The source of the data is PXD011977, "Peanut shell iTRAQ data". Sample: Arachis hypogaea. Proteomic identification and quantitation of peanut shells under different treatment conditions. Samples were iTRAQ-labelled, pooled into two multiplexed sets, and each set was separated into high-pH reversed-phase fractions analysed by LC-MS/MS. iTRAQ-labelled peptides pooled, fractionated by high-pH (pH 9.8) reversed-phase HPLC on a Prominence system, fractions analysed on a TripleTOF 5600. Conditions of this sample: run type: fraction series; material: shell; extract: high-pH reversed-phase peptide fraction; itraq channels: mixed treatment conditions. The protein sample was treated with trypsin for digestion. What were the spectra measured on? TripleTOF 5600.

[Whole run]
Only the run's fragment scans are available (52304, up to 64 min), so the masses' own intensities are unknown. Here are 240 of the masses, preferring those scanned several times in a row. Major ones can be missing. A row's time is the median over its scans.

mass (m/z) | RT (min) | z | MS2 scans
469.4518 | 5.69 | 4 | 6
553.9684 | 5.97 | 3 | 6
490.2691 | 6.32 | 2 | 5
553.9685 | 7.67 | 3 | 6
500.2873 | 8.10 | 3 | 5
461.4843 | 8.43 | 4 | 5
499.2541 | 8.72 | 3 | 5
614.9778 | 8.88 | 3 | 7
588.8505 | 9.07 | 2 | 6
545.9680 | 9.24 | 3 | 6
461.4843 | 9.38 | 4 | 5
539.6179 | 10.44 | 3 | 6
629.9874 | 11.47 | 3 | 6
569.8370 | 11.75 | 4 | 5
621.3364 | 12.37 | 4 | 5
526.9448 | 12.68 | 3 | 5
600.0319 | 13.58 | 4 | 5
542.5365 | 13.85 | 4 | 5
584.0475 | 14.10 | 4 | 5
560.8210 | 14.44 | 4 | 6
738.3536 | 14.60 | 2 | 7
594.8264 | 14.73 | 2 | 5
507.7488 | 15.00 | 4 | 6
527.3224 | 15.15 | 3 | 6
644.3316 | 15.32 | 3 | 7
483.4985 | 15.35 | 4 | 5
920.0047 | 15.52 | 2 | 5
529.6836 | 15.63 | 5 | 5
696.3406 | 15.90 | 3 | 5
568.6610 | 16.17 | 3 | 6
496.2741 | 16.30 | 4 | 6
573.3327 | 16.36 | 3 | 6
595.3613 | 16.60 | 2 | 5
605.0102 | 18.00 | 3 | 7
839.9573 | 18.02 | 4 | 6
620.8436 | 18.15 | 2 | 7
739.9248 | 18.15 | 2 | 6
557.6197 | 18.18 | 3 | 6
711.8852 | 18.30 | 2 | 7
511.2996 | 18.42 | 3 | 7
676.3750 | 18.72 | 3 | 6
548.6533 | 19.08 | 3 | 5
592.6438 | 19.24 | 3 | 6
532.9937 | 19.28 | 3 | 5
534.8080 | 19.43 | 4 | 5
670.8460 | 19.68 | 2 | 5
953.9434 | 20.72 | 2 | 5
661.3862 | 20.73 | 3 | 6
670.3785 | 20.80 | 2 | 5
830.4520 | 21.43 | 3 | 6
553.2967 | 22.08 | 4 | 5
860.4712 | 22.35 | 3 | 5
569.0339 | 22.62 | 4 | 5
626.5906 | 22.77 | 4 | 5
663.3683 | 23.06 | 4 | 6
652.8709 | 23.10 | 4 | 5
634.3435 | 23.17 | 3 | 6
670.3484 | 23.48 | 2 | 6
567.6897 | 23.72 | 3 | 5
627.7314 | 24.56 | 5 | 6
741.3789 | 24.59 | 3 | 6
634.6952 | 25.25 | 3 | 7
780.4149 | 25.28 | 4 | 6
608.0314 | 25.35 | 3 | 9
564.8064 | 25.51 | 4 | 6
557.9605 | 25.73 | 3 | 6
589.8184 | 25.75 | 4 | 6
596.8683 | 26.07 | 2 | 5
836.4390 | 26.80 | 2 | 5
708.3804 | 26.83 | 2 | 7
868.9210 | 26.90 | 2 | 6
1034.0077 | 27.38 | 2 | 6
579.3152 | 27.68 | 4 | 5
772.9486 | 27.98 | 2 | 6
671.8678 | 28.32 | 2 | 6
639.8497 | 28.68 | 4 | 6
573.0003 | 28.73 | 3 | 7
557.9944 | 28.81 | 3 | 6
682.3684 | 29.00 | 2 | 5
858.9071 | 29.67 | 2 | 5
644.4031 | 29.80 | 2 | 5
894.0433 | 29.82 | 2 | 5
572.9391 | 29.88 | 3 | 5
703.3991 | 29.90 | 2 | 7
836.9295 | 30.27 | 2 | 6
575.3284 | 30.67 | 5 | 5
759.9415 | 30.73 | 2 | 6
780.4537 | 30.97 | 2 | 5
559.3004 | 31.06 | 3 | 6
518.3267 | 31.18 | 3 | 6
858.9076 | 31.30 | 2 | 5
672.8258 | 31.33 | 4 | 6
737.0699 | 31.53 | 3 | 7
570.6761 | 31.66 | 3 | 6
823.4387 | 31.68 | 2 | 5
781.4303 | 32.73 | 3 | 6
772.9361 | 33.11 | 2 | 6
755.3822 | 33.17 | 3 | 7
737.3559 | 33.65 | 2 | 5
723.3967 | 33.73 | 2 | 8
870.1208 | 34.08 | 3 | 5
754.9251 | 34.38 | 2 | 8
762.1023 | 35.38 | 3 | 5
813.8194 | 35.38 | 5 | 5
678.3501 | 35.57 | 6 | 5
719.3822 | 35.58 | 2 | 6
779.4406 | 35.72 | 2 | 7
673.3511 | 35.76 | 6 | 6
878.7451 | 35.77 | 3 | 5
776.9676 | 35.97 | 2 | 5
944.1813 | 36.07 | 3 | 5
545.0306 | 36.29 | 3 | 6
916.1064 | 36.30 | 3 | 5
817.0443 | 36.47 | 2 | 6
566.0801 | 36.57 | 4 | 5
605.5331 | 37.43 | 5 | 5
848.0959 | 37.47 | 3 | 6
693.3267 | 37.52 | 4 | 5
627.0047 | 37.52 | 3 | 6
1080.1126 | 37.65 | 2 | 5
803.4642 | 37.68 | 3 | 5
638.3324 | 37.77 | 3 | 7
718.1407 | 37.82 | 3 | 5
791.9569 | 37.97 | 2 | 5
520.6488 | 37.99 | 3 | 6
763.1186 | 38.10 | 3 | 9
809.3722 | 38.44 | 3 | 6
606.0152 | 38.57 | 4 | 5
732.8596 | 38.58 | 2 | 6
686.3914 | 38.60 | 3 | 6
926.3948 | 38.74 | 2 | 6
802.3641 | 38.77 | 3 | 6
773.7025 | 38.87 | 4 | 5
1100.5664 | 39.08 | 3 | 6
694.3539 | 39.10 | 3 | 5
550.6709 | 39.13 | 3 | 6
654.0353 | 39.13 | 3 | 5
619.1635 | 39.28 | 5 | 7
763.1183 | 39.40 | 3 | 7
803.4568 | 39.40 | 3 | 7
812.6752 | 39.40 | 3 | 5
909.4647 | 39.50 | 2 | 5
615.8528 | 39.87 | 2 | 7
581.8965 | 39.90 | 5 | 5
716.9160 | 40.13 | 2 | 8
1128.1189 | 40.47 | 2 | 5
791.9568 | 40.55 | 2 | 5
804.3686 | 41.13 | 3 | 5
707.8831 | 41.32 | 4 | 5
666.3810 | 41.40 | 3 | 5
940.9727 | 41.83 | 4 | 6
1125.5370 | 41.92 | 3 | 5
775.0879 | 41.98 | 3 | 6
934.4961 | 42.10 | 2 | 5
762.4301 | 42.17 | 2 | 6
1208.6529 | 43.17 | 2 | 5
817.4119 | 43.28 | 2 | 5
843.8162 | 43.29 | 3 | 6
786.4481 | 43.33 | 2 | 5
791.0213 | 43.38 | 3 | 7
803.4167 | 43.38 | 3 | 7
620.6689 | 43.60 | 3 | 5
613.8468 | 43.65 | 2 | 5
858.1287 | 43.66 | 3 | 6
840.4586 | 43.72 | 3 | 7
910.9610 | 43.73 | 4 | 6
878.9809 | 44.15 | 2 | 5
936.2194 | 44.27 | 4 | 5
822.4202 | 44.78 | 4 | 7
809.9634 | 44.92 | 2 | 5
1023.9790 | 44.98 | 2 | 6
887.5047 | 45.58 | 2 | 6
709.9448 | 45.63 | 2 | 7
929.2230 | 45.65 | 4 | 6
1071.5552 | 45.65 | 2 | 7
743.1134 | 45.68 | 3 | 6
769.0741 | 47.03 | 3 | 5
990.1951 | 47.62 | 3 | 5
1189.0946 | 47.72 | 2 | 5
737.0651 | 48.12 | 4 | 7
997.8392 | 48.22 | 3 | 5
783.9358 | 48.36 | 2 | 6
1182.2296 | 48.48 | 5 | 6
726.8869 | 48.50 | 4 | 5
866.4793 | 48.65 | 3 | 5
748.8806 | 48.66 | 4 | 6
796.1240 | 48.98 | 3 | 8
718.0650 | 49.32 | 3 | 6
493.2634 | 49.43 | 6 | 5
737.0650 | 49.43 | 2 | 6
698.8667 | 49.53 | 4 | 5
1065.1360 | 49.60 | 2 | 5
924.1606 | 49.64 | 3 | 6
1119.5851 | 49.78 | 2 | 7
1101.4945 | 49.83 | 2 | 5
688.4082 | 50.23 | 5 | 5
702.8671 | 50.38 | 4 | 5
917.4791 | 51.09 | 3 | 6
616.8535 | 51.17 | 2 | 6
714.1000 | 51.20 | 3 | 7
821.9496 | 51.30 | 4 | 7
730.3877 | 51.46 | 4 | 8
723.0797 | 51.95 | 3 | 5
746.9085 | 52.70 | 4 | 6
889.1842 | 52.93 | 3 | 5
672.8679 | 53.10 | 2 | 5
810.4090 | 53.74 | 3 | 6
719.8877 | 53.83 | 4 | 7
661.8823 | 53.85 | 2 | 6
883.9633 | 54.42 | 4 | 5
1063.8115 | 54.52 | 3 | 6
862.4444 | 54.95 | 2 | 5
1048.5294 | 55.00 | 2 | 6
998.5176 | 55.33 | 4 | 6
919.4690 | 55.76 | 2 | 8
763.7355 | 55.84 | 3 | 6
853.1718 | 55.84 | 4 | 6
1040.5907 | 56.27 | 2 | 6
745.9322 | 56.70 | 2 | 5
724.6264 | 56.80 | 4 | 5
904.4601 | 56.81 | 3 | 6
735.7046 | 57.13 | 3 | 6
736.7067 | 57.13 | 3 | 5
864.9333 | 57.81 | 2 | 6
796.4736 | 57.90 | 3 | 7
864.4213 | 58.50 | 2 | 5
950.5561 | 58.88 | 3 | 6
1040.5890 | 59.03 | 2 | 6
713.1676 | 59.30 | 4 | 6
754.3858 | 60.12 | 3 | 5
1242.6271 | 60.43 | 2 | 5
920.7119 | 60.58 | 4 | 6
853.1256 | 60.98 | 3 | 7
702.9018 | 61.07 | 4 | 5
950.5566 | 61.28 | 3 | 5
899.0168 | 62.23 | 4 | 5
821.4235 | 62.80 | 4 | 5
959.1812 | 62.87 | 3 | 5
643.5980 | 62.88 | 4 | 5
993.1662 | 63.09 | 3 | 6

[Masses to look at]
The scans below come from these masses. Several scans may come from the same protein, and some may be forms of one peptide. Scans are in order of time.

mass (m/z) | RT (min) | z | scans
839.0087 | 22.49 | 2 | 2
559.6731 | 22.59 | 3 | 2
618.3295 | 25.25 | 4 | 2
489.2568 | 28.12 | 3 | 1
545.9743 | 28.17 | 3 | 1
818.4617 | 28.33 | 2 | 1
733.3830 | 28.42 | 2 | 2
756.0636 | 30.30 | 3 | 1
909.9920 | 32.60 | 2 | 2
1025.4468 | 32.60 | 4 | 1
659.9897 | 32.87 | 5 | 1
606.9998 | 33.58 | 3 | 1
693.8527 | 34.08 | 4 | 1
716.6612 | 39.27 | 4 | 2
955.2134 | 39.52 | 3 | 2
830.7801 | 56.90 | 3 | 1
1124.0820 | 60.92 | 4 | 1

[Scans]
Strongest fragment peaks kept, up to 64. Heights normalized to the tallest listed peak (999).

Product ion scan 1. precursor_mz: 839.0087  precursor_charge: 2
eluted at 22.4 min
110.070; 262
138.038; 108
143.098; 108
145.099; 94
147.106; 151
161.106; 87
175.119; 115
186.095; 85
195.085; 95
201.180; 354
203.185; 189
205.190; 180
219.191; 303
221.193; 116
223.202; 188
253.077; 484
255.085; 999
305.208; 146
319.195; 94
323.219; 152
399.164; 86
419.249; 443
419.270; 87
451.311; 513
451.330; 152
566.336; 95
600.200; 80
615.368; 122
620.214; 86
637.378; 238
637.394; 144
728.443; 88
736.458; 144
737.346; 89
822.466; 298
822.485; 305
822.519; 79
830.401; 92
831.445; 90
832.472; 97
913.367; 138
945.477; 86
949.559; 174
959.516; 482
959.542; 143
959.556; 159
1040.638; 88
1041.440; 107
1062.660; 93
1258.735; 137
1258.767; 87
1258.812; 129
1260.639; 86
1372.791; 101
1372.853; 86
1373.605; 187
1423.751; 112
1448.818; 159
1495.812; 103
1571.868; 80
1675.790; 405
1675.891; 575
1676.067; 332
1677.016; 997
Hits:
  (+304.21)-NPVLNVVADK(+304.21) - almost certain
Fragment assignments: {"whole tag": 305.208, "b1": 419.249, "y1": 451.311, "y2": 566.336, "b3": 615.368, "y3": 637.378, "b4": 728.443, "y4": 736.458, "y6": 949.559, "b7": 1040.638, "y7": 1062.660, "y9": 1258.767, "precursor": 1677.016}

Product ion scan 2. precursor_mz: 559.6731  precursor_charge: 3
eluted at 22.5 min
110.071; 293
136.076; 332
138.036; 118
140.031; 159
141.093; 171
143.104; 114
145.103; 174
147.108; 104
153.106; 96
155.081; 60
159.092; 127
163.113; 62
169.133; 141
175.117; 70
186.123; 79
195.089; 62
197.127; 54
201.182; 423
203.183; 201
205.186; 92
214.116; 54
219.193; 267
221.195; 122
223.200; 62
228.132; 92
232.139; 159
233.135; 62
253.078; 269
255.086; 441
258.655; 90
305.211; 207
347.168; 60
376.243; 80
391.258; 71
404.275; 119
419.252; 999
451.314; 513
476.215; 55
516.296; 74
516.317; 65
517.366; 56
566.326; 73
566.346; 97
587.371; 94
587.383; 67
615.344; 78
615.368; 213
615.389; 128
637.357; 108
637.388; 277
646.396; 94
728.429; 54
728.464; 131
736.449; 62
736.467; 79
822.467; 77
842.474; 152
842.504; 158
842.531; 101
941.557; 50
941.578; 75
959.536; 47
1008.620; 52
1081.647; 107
The same neutral mass as scan 1, at another charge and at about the same time. Recurring here: that scan's b1, b3, y1, y2, y3 and y4.
Hits:
  (+304.21)-NPVLNVVADK(+304.21) - almost certain
Fragment assignments: {"whole tag": 305.211, "a1": 391.258, "b1": 419.252, "y1": 451.314, "b2": 516.317, "y2": 566.346, "a3": 587.383, "b3": 615.368, "y3": 637.388, "b4": 728.464, "y4": 736.449, "b5": 842.504, "b6": 941.578}

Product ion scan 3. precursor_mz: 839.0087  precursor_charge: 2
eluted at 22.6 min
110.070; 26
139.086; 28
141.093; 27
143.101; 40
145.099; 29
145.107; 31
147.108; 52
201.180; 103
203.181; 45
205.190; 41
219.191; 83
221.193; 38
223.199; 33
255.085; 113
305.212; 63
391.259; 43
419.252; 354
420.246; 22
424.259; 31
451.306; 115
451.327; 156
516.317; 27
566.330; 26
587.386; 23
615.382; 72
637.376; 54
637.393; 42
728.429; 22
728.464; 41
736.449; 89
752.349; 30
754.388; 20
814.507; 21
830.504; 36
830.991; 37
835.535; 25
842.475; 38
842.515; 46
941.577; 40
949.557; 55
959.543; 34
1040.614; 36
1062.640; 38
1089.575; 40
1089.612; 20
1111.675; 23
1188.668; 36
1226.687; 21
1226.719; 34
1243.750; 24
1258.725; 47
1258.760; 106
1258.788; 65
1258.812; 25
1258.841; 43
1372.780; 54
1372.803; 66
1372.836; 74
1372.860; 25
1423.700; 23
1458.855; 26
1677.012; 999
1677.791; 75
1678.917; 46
Same precursor as scan 1 and at about the same time. Recurring here: scan 1's b1, b3, y3, y4, y6, y7 and y9.
Hits:
  (+304.21)-NPVLNVVADK(+304.21) - almost certain
Fragment assignments: {"whole tag": 305.212, "a1": 391.259, "b1": 419.252, "internal PVLN": 424.259, "y1": 451.327, "b2": 516.317, "a3": 587.386, "b3": 615.382, "y3": 637.376, "b4": 728.464, "y4": 736.449, "a5": 814.507, "precursor-NH3^2": 830.504, "y5": 835.535, "b5": 842.515, "b6": 941.577, "y6": 949.557, "y7": 1062.640, "b8": 1111.675, "b9": 1226.719, "y9": 1258.760}

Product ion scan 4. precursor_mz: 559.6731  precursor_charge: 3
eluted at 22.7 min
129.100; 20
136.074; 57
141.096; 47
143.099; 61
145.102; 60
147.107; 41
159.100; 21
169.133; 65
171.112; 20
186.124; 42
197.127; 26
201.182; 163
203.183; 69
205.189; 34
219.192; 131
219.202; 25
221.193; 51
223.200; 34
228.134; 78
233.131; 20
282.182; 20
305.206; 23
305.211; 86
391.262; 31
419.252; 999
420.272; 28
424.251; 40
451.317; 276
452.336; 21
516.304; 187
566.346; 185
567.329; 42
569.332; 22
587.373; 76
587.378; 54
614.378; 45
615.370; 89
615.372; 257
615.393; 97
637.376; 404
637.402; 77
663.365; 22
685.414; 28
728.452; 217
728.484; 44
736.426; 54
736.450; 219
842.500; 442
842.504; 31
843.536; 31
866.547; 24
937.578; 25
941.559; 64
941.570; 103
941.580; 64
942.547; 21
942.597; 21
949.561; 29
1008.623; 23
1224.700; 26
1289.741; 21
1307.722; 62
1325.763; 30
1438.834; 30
The same precursor as scan 2 and at about the same time. Shared peaks include that scan's b3, b4, b5, b6, y1, y2, y3 and y4.
Hits:
  (+304.21)-NPVLNVVADK(+304.21) - almost certain
Fragment assignments: {"internal PV-CO": 169.133, "internal VA": 171.112, "internal PV": 197.127, "internal LN": 228.134, "whole tag": 305.211, "a1": 391.262, "b1": 419.252, "y1": 451.317, "b2": 516.304, "y2": 566.346, "a3": 587.378, "b3": 615.372, "y3": 637.376, "b4": 728.452, "y4": 736.450, "b5": 842.504, "b6": 941.570, "y6": 949.561}
Likely also present: (+304.21)-K(+304.21)EAAESTLLAYK(+304.21) (4+), giving y2 614.378, y3 685.414, b2 866.547, b4 1008.623, b6 1224.700, b8 1438.834

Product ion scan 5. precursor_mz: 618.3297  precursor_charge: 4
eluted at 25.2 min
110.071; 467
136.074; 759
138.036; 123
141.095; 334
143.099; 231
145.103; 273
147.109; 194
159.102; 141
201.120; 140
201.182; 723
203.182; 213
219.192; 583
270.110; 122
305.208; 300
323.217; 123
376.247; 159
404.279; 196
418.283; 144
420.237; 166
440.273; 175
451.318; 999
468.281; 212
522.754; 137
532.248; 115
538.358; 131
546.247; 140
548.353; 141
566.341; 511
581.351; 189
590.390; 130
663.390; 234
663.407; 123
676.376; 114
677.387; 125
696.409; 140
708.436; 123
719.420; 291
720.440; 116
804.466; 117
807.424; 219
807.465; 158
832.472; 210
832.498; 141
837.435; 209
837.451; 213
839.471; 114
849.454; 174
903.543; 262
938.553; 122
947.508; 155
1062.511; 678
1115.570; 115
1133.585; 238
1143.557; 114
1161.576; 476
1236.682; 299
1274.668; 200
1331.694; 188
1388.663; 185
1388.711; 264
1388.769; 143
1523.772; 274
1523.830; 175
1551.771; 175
Hits:
  (+304.21)-YIGGHNDVLGGYISGPDK(+304.21) - highly likely
Fragment assignments: {"H immonium": 110.071, "Y immonium": 136.074, "internal GPD": 270.110, "a1": 440.273, "y1": 451.318, "b1": 468.281, "b7-NH3^2": 522.754, "y2": 566.341, "b2": 581.351, "y3": 663.390, "b4-H2O": 677.387, "y11-H2O^2": 696.409, "a5": 804.466, "y5": 807.465, "b5": 832.472, "b8-NH3": 1143.557}

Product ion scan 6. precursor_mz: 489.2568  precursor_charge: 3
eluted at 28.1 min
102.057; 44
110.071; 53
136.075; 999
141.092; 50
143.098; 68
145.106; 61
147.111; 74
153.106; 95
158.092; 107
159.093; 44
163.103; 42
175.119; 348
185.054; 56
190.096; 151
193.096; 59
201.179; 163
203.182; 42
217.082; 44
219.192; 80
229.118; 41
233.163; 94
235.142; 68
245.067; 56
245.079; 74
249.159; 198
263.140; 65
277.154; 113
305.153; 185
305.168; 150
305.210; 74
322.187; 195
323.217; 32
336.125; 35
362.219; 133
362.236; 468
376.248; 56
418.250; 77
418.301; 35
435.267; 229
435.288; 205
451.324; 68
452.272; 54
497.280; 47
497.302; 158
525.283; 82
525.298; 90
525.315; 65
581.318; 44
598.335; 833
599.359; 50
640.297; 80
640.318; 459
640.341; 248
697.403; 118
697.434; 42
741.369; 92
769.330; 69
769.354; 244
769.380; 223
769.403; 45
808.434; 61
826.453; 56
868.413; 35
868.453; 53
Hits:
  (+304.21)-GYDEVYLFR - almost certain
Fragment assignments: {"Y immonium": 136.075, "y1-NH3": 158.092, "y1": 175.119, "internal DE-CO": 217.082, "internal EV": 229.118, "internal VY-CO": 235.142, "internal DE": 245.079, "internal YL-CO": 249.159, "internal VY": 263.140, "internal YL": 277.154, "y2": 322.187, "b1": 362.236, "y3-NH3": 418.250, "y3": 435.267, "a2": 497.302, "b2": 525.298, "y4-NH3": 581.318, "y4": 598.335, "b3": 640.318, "y5": 697.403, "a4": 741.369, "b4": 769.354, "y6-H2O": 808.434, "y6": 826.453, "b5": 868.453}

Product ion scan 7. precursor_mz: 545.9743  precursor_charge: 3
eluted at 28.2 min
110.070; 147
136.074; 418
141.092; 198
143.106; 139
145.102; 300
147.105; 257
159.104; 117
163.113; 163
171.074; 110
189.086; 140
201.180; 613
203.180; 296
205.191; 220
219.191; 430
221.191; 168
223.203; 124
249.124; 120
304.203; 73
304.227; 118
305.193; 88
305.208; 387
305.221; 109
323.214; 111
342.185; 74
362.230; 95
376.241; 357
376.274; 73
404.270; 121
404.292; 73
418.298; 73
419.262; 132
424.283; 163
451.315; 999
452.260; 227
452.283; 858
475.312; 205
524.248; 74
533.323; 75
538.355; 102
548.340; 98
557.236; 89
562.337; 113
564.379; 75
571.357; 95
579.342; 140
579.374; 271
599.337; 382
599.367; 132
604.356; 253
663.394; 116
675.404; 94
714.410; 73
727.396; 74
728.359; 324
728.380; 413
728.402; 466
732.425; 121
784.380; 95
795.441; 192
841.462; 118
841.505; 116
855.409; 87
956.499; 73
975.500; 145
Hits:
  (+304.21)-FFELN(+0.98)TGAK(+304.21) - almost certain
Fragment assignments: {"a1": 424.283, "y1": 451.315, "b1": 452.283, "y3-NH3": 562.337, "a2": 571.357, "y3": 579.374, "b2": 599.337, "y4-NH3": 663.394, "b3": 728.402, "y5": 795.441, "b4": 841.462, "b5": 956.499}

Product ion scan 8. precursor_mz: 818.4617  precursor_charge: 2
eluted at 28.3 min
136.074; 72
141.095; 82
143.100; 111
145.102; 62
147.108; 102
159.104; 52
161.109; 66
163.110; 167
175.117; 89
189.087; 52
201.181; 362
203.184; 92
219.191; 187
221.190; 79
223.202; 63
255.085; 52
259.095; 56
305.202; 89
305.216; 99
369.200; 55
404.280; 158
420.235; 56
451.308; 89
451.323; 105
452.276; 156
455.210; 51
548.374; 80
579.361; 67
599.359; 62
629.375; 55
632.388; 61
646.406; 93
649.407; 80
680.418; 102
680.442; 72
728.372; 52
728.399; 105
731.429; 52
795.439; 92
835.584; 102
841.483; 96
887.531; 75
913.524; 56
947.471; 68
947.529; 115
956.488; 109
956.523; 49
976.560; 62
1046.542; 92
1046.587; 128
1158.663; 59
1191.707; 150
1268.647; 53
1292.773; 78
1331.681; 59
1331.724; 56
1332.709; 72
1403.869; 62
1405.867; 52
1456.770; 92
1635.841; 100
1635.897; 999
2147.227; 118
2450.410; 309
Same neutral mass as scan 7, in a different charge state and at about the same time. The peaks in common include scan 7's b1, b3, b5, y1 and y5.
Hits:
  (+304.21)-FFELN(+0.98)TGAK(+304.21) - more likely than not
Fragment assignments: {"y1": 451.323, "b1": 452.276, "b2": 599.359, "y4": 680.418, "b3": 728.399, "y5": 795.439, "b4": 841.483, "b5": 956.488}

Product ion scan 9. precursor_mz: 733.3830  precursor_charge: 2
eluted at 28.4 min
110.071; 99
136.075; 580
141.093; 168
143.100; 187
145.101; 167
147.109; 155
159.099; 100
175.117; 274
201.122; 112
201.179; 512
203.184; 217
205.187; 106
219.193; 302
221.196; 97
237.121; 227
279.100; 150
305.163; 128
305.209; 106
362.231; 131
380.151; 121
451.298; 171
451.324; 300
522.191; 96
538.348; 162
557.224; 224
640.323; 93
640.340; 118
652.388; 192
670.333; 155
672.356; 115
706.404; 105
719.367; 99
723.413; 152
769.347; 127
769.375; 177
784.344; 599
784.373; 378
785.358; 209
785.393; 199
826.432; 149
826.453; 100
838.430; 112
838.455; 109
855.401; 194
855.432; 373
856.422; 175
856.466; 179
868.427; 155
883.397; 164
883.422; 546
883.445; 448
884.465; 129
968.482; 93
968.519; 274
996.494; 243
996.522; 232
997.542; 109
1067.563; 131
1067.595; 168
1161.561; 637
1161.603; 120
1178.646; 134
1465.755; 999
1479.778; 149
Same neutral mass as scan 6, at another charge and at about the same time. Recurring here: that scan's b1, b3, y1 and y6.
Hits:
  (+304.21)-GYDEVYLFR - highly likely
Fragment assignments: {"Y immonium": 136.075, "y1": 175.117, "y2-NH3": 305.163, "whole tag": 305.209, "b1": 362.231, "b3": 640.323, "b4": 769.375, "y6": 826.453, "b5": 868.427, "precursor": 1465.755}

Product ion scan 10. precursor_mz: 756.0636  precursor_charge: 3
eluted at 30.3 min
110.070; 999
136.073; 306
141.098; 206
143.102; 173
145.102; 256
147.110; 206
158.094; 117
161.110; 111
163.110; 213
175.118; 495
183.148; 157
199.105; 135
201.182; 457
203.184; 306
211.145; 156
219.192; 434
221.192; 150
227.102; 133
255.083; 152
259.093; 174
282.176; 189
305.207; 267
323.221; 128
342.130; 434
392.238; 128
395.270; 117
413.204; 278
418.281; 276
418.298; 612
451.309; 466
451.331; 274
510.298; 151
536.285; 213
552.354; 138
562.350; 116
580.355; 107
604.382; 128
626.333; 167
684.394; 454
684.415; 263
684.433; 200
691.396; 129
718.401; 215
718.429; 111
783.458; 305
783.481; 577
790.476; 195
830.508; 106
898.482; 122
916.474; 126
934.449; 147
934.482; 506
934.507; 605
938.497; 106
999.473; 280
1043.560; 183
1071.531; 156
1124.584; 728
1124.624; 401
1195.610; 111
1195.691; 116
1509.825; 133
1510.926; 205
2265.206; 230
Hits:
  (+304.21)-LWNTDHAPEDVPLALDR - almost certain
Fragment assignments: {"H immonium": 110.070, "y1-NH3": 158.094, "y1": 175.118, "internal PED": 342.130, "y7^2": 392.238, "b1": 418.298, "b6^2": 536.285, "b2": 604.382, "y6": 684.394, "b3": 718.429, "y7": 783.481, "y8": 898.482, "b5-H2O": 916.474, "b5": 934.482, "y10": 1124.584, "y11": 1195.610}

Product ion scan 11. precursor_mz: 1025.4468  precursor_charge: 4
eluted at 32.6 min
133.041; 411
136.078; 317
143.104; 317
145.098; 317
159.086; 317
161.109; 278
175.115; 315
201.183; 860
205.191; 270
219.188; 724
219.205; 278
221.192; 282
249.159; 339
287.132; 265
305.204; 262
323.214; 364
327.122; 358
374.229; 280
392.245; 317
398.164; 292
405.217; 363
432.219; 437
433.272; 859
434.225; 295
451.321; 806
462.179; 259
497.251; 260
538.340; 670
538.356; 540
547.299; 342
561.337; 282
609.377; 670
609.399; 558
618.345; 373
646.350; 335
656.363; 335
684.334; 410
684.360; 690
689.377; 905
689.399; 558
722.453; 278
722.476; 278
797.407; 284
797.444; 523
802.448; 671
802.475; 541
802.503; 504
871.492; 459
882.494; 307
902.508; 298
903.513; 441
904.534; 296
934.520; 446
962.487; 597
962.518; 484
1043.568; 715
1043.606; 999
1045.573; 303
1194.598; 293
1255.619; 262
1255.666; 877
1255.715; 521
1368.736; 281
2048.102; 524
Hits:
  (+304.21)-QAGGALC(+57.02)PNNYC(+57.02)C(+57.02)SQFGWC(+57.02)GETDDYC(+57.02)LASK(+304.21) at M+1 - about even
  (+304.21)-QAGGALC(+57.02)PNN(+0.98)YC(+57.02)C(+57.02)SQFGWC(+57.02)GETDDYC(+57.02)LASK(+304.21) - less likely
  (+304.21)-QAGGALC(+57.02)PN(+0.98)NYC(+57.02)C(+57.02)SQFGWC(+57.02)GETDDYC(+57.02)LASK(+304.21) - less likely
  (+304.21)-QAGGALC(+57.02)PNNYC(+57.02)C(+57.02)SQ(+0.98)FGWC(+57.02)GETDDYC(+57.02)LASK(+304.21) - less likely
Fragment assignments (best match): {"Y immonium": 136.078, "y3^2": 305.204, "b1": 433.272, "y1": 451.321, "y2": 538.356, "b3": 561.337, "y3": 609.377, "b4": 618.345, "b5": 689.399, "y4": 722.476, "b6": 802.475, "y5": 882.494, "a7": 934.520, "b7": 962.518, "y6": 1045.573}

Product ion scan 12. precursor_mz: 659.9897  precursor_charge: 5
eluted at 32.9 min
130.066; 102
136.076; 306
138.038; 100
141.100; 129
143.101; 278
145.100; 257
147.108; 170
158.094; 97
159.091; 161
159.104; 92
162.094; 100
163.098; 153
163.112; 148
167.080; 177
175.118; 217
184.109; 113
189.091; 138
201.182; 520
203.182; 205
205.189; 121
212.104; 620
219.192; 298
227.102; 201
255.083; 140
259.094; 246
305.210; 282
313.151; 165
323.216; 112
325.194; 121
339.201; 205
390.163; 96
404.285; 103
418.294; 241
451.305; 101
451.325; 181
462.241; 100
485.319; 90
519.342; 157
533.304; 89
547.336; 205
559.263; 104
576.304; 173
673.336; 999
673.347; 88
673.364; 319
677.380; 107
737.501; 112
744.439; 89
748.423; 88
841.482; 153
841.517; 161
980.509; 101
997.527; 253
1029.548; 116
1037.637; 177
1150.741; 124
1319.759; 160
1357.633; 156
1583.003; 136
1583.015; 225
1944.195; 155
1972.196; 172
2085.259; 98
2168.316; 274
Hits:
  (+304.21)-K(+304.21)GSVGIK(+304.21)PEYLTIPNIPNTWR - almost certain
Fragment assignments: {"Y immonium": 136.076, "y1-NH3": 158.094, "W immonium": 159.091, "y1": 175.118, "whole tag": 305.210, "internal PEY": 390.163, "y3": 462.241, "y4-NH3": 559.263, "y5": 673.347, "b1": 737.501, "y8-NH3": 980.509, "y8": 997.527, "b5": 1037.637, "b6": 1150.741, "b7": 1583.015, "a10": 1944.195, "b10": 1972.196, "b11": 2085.259, "b12-H2O": 2168.316}

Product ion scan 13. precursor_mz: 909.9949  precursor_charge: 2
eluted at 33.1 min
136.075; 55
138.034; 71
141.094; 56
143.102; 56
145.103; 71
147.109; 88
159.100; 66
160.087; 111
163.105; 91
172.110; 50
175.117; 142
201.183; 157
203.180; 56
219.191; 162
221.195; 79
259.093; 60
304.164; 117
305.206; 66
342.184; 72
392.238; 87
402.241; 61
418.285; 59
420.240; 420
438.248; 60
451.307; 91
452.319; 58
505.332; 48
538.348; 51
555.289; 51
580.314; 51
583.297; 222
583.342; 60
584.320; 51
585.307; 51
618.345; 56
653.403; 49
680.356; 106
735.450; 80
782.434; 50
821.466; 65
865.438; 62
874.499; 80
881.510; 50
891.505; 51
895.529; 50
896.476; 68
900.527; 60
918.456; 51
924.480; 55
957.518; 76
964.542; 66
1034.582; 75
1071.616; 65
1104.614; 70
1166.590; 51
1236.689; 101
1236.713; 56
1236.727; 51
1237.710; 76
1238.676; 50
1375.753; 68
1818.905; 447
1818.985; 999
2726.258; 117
Hits:
  (+304.21)-DYPPFIEAMK(+304.21) - almost certain
Fragment assignments: {"Y immonium": 136.075, "a1": 392.238, "b1": 420.240, "b2": 583.297, "y3": 653.403, "b3": 680.356, "y4": 782.434, "y5": 895.529, "a5": 896.476, "b5": 924.480, "b7": 1166.590, "y8": 1236.689, "precursor": 1818.985}

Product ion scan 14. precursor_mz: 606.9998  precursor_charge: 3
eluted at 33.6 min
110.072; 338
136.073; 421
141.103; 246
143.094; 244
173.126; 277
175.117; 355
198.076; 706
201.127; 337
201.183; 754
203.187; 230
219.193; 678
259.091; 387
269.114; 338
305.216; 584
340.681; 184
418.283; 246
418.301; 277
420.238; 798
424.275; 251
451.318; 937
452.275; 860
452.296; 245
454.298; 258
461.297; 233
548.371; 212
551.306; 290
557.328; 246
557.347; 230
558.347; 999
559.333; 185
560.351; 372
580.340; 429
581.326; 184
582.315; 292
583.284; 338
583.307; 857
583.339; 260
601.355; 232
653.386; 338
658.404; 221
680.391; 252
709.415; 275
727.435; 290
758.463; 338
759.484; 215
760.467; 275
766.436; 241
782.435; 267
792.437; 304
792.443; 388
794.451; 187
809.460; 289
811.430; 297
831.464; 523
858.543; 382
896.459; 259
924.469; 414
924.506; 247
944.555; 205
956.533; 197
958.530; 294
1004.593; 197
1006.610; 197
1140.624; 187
Same neutral mass as scan 13, in a different charge state. Shared peaks include that scan's b1, b2, b5 and y4.
Hits:
  (+304.21)-DYPPFIEAMK(+304.21) - almost certain
Fragment assignments: {"Y immonium": 136.073, "b1": 420.238, "y1": 451.318, "b2": 583.307, "y3": 653.386, "y4": 782.435, "b5": 924.469}

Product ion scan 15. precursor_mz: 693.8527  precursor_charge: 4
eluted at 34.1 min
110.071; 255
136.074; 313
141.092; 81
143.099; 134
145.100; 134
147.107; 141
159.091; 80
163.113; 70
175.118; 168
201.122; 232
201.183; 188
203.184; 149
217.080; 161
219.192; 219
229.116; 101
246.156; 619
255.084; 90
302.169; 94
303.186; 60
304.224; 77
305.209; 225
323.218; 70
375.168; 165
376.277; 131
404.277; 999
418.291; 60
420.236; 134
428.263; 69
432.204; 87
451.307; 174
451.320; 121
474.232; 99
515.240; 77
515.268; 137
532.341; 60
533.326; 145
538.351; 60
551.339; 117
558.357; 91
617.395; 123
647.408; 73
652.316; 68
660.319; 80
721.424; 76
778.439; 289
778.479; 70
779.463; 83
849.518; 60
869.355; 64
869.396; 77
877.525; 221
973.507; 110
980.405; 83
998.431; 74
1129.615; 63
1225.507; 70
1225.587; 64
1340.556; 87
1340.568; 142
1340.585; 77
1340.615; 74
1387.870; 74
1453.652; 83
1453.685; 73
Hits:
  (+304.21)-VPGYGVITN(+0.98)IIN(+0.98)GGLEC(+57.02)GHGPDAR - about even
  (+304.21)-VPGYGVITNIIN(+0.98)GGLEC(+57.02)GHGPDAR at M+1 - about even
Fragment assignments (best match): {"H immonium": 110.071, "Y immonium": 136.074, "y1": 175.118, "y2": 246.156, "internal PGYG": 375.168, "b1": 404.277, "internal PGYGV": 474.232, "b3": 558.357, "y6": 652.316, "b4": 721.424, "b5": 778.439, "a6": 849.518, "y8": 869.355, "b6": 877.525, "y9-H2O": 980.405, "y13": 1340.568, "y14": 1453.652}

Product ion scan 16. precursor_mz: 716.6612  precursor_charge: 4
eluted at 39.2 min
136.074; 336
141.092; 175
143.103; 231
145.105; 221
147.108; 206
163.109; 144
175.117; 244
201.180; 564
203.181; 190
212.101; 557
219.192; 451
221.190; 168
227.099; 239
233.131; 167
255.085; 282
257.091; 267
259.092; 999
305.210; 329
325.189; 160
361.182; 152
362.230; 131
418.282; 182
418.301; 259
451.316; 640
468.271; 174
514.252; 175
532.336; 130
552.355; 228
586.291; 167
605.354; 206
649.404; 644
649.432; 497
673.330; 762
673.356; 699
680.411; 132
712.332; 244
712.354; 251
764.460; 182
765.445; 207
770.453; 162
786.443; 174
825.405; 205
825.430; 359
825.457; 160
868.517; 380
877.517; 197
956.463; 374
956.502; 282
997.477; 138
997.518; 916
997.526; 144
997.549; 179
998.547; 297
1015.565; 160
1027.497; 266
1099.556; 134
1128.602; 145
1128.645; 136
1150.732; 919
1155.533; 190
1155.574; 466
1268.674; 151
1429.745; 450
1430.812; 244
Compared with scan 12, the neutral mass is about 432.30 Da lighter. The peaks in common include scan 12's y1 and y8. Shifted by that mass: that scan's b5 to 605.354 (b4 here), b7 to 1150.732 (b6 here).
Hits:
  (+304.21)-GSVGIK(+304.21)PEYLTIPNIPNTWR - highly likely
Fragment assignments: {"Y immonium": 136.074, "y1": 175.117, "whole tag": 305.210, "b1": 362.230, "b4": 605.354, "y5": 673.330, "b8-NH3^2": 680.411, "b9^2": 770.453, "b11-H2O^2": 868.517, "b11^2": 877.517, "y8": 997.518, "b6": 1150.732}

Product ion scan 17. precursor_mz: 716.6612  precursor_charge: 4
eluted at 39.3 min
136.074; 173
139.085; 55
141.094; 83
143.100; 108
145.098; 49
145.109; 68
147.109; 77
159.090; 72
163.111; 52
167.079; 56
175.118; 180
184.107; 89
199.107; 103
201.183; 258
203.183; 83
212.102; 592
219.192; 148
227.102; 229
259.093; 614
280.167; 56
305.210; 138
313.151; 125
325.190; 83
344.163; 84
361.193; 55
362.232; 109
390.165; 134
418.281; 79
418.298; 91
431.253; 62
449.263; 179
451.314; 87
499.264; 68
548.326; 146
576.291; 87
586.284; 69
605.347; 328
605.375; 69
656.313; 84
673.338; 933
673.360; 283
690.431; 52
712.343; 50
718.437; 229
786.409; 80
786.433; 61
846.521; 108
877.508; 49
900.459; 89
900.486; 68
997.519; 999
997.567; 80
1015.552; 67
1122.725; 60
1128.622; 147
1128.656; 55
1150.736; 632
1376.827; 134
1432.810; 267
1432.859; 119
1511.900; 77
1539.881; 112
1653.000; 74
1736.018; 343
The same precursor as scan 16 and at about the same time. The peaks in common include that scan's b1, b4, b6, b11^2, y1, y5 and y8.
Hits:
  (+304.21)-GSVGIK(+304.21)PEYLTIPNIPNTWR - almost certain
Fragment assignments: {"Y immonium": 136.074, "W immonium": 159.090, "y1": 175.118, "internal PN-CO": 184.107, "internal PE-CO": 199.107, "internal PN": 212.102, "internal PE": 227.102, "whole tag": 305.210, "internal PNT": 313.151, "y2-NH3": 344.163, "y2": 361.193, "b1": 362.232, "internal PEY": 390.165, "b2-H2O": 431.253, "b2": 449.263, "y8^2": 499.264, "b3": 548.326, "y4": 576.291, "b4": 605.347, "y5-NH3": 656.313, "y5": 673.338, "b5": 718.437, "y6": 786.433, "b11^2": 877.508, "y7": 900.459, "y8": 997.519, "b6": 1150.736, "b8": 1376.827, "a9": 1511.900, "b9": 1539.881, "b10": 1653.000, "b11-H2O": 1736.018}

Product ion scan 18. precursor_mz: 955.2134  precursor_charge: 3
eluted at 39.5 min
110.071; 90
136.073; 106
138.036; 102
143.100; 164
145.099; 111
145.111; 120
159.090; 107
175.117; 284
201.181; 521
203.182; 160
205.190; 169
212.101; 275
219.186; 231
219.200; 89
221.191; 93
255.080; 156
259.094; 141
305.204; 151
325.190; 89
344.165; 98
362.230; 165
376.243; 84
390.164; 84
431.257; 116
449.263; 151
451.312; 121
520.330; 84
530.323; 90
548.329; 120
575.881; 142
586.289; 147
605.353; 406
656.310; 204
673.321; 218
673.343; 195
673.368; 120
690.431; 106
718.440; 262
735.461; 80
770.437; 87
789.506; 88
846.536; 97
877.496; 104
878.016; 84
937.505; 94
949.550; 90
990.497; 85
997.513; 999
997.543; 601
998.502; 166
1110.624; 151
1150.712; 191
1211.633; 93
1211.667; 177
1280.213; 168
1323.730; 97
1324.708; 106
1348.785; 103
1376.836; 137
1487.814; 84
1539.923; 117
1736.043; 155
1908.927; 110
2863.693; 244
Same neutral mass as scan 16, at another charge and at about the same time. The peaks in common include scan 16's b1, b4, y1, y5 and y8.
Hits:
  (+304.21)-GSVGIK(+304.21)PEYLTIPNIPNTWR - almost certain
Fragment assignments: {"Y immonium": 136.073, "W immonium": 159.090, "y1": 175.117, "internal PN": 212.101, "internal IPN": 325.190, "y2-NH3": 344.165, "b1": 362.230, "internal PEY": 390.164, "b2-H2O": 431.257, "b2": 449.263, "a3": 520.330, "b3-H2O": 530.323, "b3": 548.329, "b6^2": 575.881, "b4": 605.353, "y5-NH3": 656.310, "y5": 673.343, "b5": 718.440, "precursor-NH3^3": 949.550, "y8": 997.513, "y9": 1110.624, "y10": 1211.667, "b8": 1376.836, "y12": 1487.814, "b9": 1539.923, "b11-H2O": 1736.043}

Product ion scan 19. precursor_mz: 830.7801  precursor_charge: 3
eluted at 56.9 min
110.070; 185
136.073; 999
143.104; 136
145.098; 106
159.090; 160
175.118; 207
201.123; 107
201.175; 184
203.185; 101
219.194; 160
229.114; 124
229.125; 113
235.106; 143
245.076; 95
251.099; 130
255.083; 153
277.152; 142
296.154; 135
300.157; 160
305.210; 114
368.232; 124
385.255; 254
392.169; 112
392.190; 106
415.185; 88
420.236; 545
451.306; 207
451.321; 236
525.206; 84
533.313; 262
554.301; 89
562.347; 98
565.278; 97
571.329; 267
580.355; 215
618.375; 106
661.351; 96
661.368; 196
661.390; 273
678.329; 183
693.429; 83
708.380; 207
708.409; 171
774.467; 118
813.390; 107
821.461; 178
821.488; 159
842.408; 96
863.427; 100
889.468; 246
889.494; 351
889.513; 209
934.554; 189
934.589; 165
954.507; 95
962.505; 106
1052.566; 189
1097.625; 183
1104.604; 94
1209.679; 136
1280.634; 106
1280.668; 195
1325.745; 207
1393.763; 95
Hits:
  (+304.21)-DLQLDYIDLYLIHWPIR - highly likely
Fragment assignments: {"H immonium": 110.070, "Y immonium": 136.073, "W immonium": 159.090, "y1": 175.118, "y3-NH3": 368.232, "y3": 385.255, "b1": 420.236, "b2": 533.313, "y4-NH3": 554.301, "y4": 571.329, "b3": 661.390, "y5": 708.380, "b4": 774.467, "y6": 821.488, "b5": 889.494, "y7": 934.554, "b6": 1052.566, "y8": 1097.625, "b8": 1280.668, "y10": 1325.745, "b9": 1393.763}

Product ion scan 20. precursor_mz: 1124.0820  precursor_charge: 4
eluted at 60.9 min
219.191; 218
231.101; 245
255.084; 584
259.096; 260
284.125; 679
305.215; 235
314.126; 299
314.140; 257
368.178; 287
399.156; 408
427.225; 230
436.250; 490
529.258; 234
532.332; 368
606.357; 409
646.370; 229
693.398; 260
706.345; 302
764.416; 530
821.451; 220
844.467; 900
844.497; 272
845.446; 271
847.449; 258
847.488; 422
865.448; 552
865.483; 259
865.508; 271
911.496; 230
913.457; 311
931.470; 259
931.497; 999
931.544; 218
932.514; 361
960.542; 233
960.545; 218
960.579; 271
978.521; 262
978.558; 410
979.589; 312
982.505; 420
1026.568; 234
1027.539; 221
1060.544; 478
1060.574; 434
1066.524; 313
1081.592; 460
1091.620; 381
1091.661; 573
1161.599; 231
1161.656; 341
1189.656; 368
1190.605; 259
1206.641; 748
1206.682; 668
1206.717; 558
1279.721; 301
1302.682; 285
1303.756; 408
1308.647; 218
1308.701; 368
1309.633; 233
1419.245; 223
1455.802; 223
Hits:
  (+304.21)-MGISATIIDPADVGALESALEQHNVSLFFTESPTNPFLR at M+1 - highly likely
Fragment assignments: {"internal DPA": 284.125, "whole tag": 305.215, "b1": 436.250, "y4": 532.332, "b3": 606.357, "y5": 646.370, "b4": 693.398, "b5": 764.416, "y7": 844.467, "b6-H2O": 847.449, "b6": 865.483, "y8": 931.497, "b7-H2O": 960.545, "b7": 978.558, "y9": 1060.544, "b8": 1091.661, "y10": 1161.599, "b9": 1206.682, "y11": 1308.647, "b25^2": 1419.245}

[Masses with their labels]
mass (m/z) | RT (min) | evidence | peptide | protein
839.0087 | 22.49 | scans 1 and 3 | (+304.21)-NPVLNVVADK(+304.21) | NADP-dependent oxidoreductase domain-containing protein (A0A445EBL3)
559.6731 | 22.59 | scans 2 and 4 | (+304.21)-NPVLNVVADK(+304.21) | NADP-dependent oxidoreductase domain-containing protein (A0A445EBL3)
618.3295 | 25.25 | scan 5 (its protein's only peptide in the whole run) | (+304.21)-YIGGHNDVLGGYISGPDK(+304.21) | plant cystathionine gamma-synthase (A0A444ZQ45) (rests on one peptide)
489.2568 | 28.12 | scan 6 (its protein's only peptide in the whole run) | (+304.21)-GYDEVYLFR | folate gamma-glutamyl hydrolase (A0A444Y3F7) (rests on one peptide)
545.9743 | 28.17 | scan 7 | (+304.21)-FFELN(+0.98)TGAK(+304.21) | NADP-dependent oxidoreductase domain-containing protein (A0A445EBL3)
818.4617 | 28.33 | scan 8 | (+304.21)-FFELN(+0.98)TGAK(+304.21) (uncertain) | NADP-dependent oxidoreductase domain-containing protein (A0A445EBL3), if the peptide is right
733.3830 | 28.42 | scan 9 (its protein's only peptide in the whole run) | (+304.21)-GYDEVYLFR | folate gamma-glutamyl hydrolase (A0A444Y3F7) (rests on one peptide)
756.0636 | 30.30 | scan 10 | (+304.21)-LWNTDHAPEDVPLALDR | a variant or close relative of NADP-dependent oxidoreductase domain-containing protein (A0A445EBL3)
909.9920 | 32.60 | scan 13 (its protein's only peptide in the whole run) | (+304.21)-DYPPFIEAMK(+304.21) | Amine oxidase (A0A445AAM6) (rests on one peptide)
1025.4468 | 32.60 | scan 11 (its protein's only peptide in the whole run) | (+304.21)-QAGGALC(+57.02)PNNYC(+57.02)C(+57.02)SQFGWC(+57.02)GETDDYC(+57.02)LASK(+304.21) at M+1 (modification uncertain) | chitinase (A0A445EUL2) (rests on one peptide)
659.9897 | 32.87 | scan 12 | (+304.21)-K(+304.21)GSVGIK(+304.21)PEYLTIPNIPNTWR | NADP-dependent oxidoreductase domain-containing protein (A0A445EBL3)
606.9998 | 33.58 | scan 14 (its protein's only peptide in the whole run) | (+304.21)-DYPPFIEAMK(+304.21) | Amine oxidase (A0A445AAM6) (rests on one peptide)
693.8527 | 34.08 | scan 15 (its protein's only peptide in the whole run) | (+304.21)-VPGYGVITN(+0.98)IIN(+0.98)GGLEC(+57.02)GHGPDAR (uncertain) | chitinase (A0A445EUL2) (rests on one peptide)
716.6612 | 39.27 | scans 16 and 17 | (+304.21)-GSVGIK(+304.21)PEYLTIPNIPNTWR | NADP-dependent oxidoreductase domain-containing protein (A0A445EBL3)
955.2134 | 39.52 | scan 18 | (+304.21)-GSVGIK(+304.21)PEYLTIPNIPNTWR | NADP-dependent oxidoreductase domain-containing protein (A0A445EBL3)
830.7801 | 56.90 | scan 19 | (+304.21)-DLQLDYIDLYLIHWPIR | a variant or close relative of NADP-dependent oxidoreductase domain-containing protein (A0A445EBL3)
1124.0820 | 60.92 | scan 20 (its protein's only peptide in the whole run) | (+304.21)-MGISATIIDPADVGALESALEQHNVSLFFTESPTNPFLR at M+1 | plant cystathionine gamma-synthase (A0A445B325) (rests on one peptide)

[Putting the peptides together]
- Scans 1, 2, 3, 4, 7, 10, 12, 16, 17, 18 and 19: 6 peptides of NADP-dependent oxidoreductase domain-containing protein (Ahy_A02g007102, A0A445EBL3) or of its close relatives. Scan 8 may belong here too.
- Scans 11 and 15: 2 peptides of chitinase (Ahy_A01g003887, A0A445EUL2). These scans cover residues 29-58 and 270-293 of its 333 residues.